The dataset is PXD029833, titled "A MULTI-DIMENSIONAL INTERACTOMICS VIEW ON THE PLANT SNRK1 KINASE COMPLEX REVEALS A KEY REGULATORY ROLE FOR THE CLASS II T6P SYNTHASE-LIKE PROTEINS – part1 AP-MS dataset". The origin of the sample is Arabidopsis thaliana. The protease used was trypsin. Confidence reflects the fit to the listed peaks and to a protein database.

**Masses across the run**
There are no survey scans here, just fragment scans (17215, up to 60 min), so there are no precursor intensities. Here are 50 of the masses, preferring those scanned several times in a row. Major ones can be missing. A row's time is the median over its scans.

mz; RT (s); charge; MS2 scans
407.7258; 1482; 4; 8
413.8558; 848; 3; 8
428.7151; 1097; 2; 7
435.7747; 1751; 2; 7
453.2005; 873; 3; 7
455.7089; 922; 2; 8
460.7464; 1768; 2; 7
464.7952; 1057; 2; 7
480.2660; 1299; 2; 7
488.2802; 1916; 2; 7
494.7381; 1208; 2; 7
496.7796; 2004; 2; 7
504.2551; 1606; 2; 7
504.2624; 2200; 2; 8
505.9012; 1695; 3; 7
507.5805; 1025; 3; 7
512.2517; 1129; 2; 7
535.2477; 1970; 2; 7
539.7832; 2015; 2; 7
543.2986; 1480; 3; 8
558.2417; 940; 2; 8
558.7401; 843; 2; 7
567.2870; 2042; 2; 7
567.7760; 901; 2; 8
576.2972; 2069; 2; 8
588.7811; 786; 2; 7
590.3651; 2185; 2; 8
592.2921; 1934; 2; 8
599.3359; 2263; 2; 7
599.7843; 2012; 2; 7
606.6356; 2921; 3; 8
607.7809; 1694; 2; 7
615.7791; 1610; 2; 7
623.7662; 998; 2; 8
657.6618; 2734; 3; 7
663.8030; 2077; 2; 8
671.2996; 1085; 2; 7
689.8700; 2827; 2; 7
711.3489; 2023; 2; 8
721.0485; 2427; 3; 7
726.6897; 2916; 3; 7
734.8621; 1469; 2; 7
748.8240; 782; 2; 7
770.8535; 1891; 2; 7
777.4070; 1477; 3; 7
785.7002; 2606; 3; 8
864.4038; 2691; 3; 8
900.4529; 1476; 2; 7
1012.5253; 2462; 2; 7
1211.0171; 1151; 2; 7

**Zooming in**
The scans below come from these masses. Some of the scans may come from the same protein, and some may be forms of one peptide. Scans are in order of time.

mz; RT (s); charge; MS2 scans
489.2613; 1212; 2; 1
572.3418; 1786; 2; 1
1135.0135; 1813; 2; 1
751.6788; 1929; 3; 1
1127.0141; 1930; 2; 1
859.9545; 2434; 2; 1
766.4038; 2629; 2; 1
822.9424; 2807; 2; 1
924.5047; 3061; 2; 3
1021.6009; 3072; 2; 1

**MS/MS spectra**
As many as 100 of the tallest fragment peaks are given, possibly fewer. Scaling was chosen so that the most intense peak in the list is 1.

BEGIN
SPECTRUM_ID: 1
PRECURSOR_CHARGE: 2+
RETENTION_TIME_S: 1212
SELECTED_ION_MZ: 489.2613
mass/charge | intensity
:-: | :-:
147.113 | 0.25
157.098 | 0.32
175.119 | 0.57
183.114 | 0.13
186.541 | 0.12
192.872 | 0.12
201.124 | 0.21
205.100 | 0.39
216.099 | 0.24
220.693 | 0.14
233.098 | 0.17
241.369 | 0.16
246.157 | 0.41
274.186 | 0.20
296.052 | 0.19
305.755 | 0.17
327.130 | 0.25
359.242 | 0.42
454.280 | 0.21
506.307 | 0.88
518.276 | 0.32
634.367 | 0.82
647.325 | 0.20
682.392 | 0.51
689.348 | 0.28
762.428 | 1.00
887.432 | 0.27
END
ID: TNQQFLAR
Est. probability: 0.99
Alternative assignments: n/a
Fragment annotation:
175.119 y1
246.157 y2
359.242 y3
506.307 y4
634.367 y5
762.428 y6
216.099 b2
327.130 b3-NH3

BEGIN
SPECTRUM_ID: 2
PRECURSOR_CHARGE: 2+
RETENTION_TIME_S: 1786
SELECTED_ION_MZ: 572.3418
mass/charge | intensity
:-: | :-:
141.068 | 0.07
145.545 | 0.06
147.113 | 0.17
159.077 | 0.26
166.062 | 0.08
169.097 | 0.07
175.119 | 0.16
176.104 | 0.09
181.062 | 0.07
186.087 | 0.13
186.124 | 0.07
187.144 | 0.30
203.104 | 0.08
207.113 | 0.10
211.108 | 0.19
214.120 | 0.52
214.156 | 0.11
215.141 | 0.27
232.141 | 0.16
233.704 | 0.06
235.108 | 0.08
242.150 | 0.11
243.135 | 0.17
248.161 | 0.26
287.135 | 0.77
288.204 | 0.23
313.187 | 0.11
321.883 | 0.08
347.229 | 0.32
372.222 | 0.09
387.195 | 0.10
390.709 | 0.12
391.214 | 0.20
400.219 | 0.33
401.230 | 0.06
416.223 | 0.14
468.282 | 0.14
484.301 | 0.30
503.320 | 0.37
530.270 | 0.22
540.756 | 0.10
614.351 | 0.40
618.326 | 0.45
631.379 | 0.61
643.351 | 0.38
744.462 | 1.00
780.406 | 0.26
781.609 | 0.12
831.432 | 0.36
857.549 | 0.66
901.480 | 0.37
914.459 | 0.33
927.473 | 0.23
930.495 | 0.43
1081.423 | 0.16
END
ID: TGQLIQGVVTK
Est. probability: 0.99
Alternative assignments: n/a
Fragment annotation:
147.113 y1
248.161 y2
347.229 y3
503.320 y5
631.379 y6
744.462 y7
857.549 y8
159.077 b2
287.135 b3
400.219 b4
614.351 y6-NH3
484.301 y9-H2O 2+
141.068 b2-H2O
372.222 a4
186.087 int(GQ)
214.156 int(QL-CO)
242.150 int(QL)

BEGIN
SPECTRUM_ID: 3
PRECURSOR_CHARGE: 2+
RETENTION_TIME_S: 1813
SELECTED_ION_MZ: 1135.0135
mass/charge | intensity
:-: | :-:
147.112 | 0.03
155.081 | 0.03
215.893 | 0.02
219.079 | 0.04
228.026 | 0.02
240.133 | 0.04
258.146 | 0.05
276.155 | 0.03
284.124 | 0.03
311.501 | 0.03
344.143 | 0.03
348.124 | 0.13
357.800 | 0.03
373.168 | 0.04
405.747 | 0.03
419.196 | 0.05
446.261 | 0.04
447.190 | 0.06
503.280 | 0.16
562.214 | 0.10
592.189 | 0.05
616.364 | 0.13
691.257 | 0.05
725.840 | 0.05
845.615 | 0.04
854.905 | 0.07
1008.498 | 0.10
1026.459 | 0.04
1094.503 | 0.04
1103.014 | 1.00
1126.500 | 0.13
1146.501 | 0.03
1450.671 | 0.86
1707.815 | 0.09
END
ID: AM[+15.9949]EVDEKPTEDYNDIGGLEK
Est. probability: 0.99
Alternative assignments: n/a
Fragment annotation:
147.112 y1
276.155 y2
446.261 y4
503.280 y5
616.364 y6
1008.498 y9
1450.671 y13
725.840 y13 2+
1707.815 y15
219.079 b2
348.124 b3
447.190 b4
562.214 b5
691.257 b6
1146.501 b10
258.146 y2-H2O
155.081 b2-CH4SO
284.124 b3-CH4SO
419.196 a4
1103.014 precursor-CH4SO 2+
1126.500 precursor-NH3 2+
344.143 int(EVD)
373.168 int(DEK)

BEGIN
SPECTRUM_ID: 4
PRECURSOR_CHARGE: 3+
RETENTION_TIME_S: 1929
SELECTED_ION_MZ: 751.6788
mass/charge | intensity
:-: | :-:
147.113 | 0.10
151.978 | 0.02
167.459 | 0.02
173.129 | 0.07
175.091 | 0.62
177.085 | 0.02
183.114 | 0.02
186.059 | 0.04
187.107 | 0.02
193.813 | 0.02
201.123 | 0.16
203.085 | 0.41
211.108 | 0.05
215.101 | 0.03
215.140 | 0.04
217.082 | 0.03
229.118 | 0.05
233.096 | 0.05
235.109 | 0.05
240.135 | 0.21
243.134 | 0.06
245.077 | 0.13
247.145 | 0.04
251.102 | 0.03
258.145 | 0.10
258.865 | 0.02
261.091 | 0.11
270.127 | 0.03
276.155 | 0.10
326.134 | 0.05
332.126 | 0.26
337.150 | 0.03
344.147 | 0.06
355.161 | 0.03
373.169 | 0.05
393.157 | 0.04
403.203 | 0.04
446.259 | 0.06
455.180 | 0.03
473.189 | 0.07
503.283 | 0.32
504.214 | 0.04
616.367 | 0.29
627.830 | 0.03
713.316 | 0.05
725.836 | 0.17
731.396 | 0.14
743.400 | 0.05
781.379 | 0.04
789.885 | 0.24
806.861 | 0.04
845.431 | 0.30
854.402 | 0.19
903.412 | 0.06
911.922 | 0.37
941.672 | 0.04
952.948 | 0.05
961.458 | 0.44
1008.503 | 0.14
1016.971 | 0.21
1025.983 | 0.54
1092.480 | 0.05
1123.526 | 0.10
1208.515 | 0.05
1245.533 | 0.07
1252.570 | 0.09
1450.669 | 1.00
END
Relative to scan 3, this peptide measures about 16.00 Da lighter. The peaks in common include scan 3's y1, y2, y4, y5, y6, y9, y13 and y13 2+. Moved by the same mass: that scan's b2 to 203.085, b3 to 332.126.
ID: AMEVDEKPTEDYNDIGGLEK
Est. probability: 0.99
Alternative assignments: n/a
Fragment annotation:
147.113 y1
276.155 y2
446.259 y4
503.283 y5
616.367 y6
731.396 y7
845.431 y8
1008.503 y9
1123.526 y10
1252.570 y11
1450.669 y13
725.836 y13 2+
789.885 y14 2+
854.402 y15 2+
911.922 y16 2+
961.458 y17 2+
1025.983 y18 2+
203.085 b2
332.126 b3
1245.533 b11
258.145 y2-H2O
781.379 y14-NH3 2+
903.412 y16-NH3 2+
952.948 y17-NH3 2+
1016.971 y18-H2O 2+
175.091 a2
187.107 int(VD-CO)
201.123 int(EV-CO)
211.108 int(EV-H2O)
215.101 int(VD)
215.140 int(LE-CO)
217.082 int(DE-CO)
229.118 int(EV)
233.096 int(ME-CO)
243.134 int(LE)
245.077 int(DE)
261.091 int(ME)
326.134 int(EVD-H2O)
344.147 int(EVD)
355.161 int(DEK-H2O)
373.169 int(DEK)
473.189 int(EVDE)

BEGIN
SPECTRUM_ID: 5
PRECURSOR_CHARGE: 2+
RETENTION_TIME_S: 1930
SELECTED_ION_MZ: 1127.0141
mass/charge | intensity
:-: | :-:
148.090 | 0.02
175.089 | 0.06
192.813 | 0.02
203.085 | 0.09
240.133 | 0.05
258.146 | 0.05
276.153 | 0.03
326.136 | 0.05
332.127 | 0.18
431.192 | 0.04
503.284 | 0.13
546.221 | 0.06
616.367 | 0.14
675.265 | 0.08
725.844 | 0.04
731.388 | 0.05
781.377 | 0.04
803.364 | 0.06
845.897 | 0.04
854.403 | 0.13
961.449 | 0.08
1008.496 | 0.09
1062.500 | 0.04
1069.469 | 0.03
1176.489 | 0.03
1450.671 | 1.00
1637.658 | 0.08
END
Same neutral mass as scan 4, at another charge and at about the same time. Shared peaks include that scan's y5, y6, y7, y9, y13, y13 2+, y15 2+ and y17 2+.
ID: AMEVDEKPTEDYNDIGGLEK
Est. probability: 0.99
Alternative assignments: n/a
Fragment annotation:
276.153 y2
503.284 y5
616.367 y6
731.388 y7
1008.496 y9
1450.671 y13
725.844 y13 2+
854.403 y15 2+
961.449 y17 2+
203.085 b2
332.127 b3
431.192 b4
546.221 b5
675.265 b6
803.364 b7
1637.658 b14
258.146 y2-H2O
781.377 y14-NH3 2+
845.897 y15-NH3 2+
175.089 a2

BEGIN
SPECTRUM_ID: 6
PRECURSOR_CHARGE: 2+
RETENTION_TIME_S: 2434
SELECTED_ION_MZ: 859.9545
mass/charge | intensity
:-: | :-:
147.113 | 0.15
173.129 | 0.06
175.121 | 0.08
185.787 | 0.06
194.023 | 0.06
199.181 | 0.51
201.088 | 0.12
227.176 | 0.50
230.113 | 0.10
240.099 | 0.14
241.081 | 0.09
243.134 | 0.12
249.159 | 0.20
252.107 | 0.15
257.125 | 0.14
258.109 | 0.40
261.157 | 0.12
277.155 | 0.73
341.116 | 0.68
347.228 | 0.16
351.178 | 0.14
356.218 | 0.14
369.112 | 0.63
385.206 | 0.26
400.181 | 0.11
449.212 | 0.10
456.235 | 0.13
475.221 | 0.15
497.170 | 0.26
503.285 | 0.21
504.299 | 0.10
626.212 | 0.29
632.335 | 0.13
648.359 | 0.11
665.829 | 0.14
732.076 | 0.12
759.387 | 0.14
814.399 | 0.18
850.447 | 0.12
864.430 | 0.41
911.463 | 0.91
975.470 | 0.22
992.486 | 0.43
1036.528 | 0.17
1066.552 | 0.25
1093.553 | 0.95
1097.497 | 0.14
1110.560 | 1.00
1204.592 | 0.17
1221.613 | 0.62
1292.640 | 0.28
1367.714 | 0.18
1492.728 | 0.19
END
ID: LIEAAQGGSFLEELNK
Est. probability: 0.99
Alternative assignments: n/a
Fragment annotation:
147.113 y1
261.157 y2
503.285 y4
1036.528 y9
1093.553 y10
1221.613 y11
1292.640 y12
1492.728 y14
227.176 b2
356.218 b3
1204.592 y11-NH3
199.181 a2
257.125 int(AQG)
385.206 int(IEAA)
400.181 int(EAAQ)

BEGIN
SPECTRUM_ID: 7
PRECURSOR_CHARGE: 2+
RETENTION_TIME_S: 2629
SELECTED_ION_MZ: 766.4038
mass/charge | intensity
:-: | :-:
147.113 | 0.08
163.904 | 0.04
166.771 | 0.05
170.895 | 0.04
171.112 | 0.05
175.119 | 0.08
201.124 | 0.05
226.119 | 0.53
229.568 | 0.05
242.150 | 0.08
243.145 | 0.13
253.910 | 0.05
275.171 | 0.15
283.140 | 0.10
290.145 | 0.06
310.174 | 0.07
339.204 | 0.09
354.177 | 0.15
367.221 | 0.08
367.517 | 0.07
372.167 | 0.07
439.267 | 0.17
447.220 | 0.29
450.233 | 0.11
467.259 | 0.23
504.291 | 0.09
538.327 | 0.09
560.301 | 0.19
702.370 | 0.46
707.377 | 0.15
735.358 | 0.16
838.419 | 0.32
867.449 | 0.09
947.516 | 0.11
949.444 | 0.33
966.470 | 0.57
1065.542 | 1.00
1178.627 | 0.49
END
ID: AGPQLVQMFIGDGAK
Est. probability: 0.99
Alternative assignments: n/a
Fragment annotation:
147.113 y1
275.171 y3
447.220 y5
560.301 y6
707.377 y7
838.419 y8
966.470 y9
1065.542 y10
1178.627 y11
702.370 y13 2+
226.119 b3
354.177 b4
467.259 b5
201.124 y2-NH3
949.444 y9-NH3
450.233 b5-NH3
439.267 a5
171.112 int(IG)
242.150 int(QL)
283.140 int(GPQ)
339.204 int(PQL)

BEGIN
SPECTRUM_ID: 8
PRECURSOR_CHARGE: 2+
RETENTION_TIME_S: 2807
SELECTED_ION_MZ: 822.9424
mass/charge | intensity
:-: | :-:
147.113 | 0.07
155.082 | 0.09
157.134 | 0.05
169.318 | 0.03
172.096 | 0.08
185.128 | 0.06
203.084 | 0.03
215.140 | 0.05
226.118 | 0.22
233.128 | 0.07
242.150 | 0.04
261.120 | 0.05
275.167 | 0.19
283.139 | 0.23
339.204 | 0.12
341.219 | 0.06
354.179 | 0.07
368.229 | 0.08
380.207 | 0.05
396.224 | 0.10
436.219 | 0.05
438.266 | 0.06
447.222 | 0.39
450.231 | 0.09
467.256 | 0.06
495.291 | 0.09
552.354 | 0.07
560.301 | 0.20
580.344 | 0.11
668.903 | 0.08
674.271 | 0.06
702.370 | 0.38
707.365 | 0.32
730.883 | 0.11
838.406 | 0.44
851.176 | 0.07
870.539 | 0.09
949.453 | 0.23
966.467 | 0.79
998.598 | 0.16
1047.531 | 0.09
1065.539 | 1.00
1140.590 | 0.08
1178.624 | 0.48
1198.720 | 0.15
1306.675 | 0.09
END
Relative to scan 7, this peptide measures about 113.08 Da heavier. Shared peaks include that scan's y5, y6, y7, y8, y9, y10, y11 and y13 2+. Moved by the same mass: that scan's b3 to 339.204 (b4 here), b4 to 467.256 (b5 here), b5 to 580.344 (b6 here).
ID: LAGPQLVQMFIGDGAK
Est. probability: 0.99
Alternative assignments: n/a
Fragment annotation:
147.113 y1
275.167 y3
447.222 y5
560.301 y6
707.365 y7
838.406 y8
966.467 y9
1065.539 y10
1178.624 y11
1306.675 y12
702.370 y13 2+
730.883 y14 2+
185.128 b2
242.150 b3
339.204 b4
467.256 b5
580.344 b6
949.453 y9-NH3
1047.531 y10-H2O
450.231 b5-NH3
157.134 a2
155.082 int(GP)
226.118 int(PQ)
283.139 int(GPQ)
341.219 int(QLV)
354.179 int(AGPQ)
396.224 int(GPQL)

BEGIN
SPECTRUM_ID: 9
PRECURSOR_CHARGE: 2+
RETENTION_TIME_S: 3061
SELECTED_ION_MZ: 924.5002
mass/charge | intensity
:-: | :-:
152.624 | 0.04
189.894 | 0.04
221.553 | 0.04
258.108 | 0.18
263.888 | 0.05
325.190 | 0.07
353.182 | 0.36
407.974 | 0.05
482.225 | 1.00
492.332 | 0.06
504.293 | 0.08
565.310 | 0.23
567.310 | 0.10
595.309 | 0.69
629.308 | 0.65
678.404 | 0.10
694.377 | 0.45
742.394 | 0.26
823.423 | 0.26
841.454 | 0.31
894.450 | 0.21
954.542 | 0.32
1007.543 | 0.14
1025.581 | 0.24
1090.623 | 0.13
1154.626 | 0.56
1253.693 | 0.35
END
ID: [-17.0265]-QIQELVEAIVLPM[+15.9949]THK
Est. probability: 0.99
Alternative assignments: n/a
Fragment annotation:
629.308 y5
742.394 y6
841.454 y7
954.542 y8
1025.581 y9
1154.626 y10
1253.693 y11
353.182 b3
482.225 b4
595.309 b5
694.377 b6
823.423 b7
894.450 b8
1007.543 b9
565.310 y5-CH4SO
504.293 y9-H2O 2+
1090.623 y10-CH4SO
325.190 a3
567.310 a5
258.108 int(QE)

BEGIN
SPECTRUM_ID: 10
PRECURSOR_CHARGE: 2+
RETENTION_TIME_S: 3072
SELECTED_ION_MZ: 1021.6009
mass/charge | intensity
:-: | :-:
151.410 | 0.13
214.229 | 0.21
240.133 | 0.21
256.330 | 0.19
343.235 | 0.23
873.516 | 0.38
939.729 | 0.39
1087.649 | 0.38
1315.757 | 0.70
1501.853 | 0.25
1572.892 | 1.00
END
ID: LGSIVSGIIDTITSQAVIVR
Est. probability: 0.60
Alternative assignments: another sequence or form (confidence 0.40)
Fragment annotation:
873.516 y8
1087.649 y10
1315.757 y12
1572.892 y15
240.133 b3-H2O

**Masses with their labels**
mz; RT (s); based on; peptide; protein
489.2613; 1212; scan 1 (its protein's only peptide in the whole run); TNQQFLAR; phosphoglucomutase (alpha-D-glucose-1,6-bisphosphate-dependent) (A0A7G2DSK9) (rests on one peptide)
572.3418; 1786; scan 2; TGQLIQGVVTK; RRP5
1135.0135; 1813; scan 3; AM[+15.9949]EVDEKPTEDYNDIGGLEK; RPT5A (or a close relative)
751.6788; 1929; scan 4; AMEVDEKPTEDYNDIGGLEK; RPT5A (or a close relative)
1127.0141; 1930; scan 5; AMEVDEKPTEDYNDIGGLEK; RPT5A (or a close relative)
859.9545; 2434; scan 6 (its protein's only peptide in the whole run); LIEAAQGGSFLEELNK; CUL3A (rests on one peptide)
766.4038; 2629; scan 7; AGPQLVQMFIGDGAK; RPT5A (or a close relative)
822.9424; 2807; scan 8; LAGPQLVQMFIGDGAK; RPT5A (or a close relative)
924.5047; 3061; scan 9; [-17.0265]-QIQELVEAIVLPM[+15.9949]THK; RPT5A (or a close relative)
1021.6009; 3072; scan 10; LGSIVSGIIDTITSQAVIVR (uncertain); RRP5, if the peptide is right

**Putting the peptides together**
- Scans 3, 4, 5, 7, 8 and 9: 4 peptides of 26S proteasome regulatory subunit 6A homolog A (RPT5A, Q9SEI2). These scans cover residues 159-194 and 236-251 of its 424 residues. Each could also come from a close relative.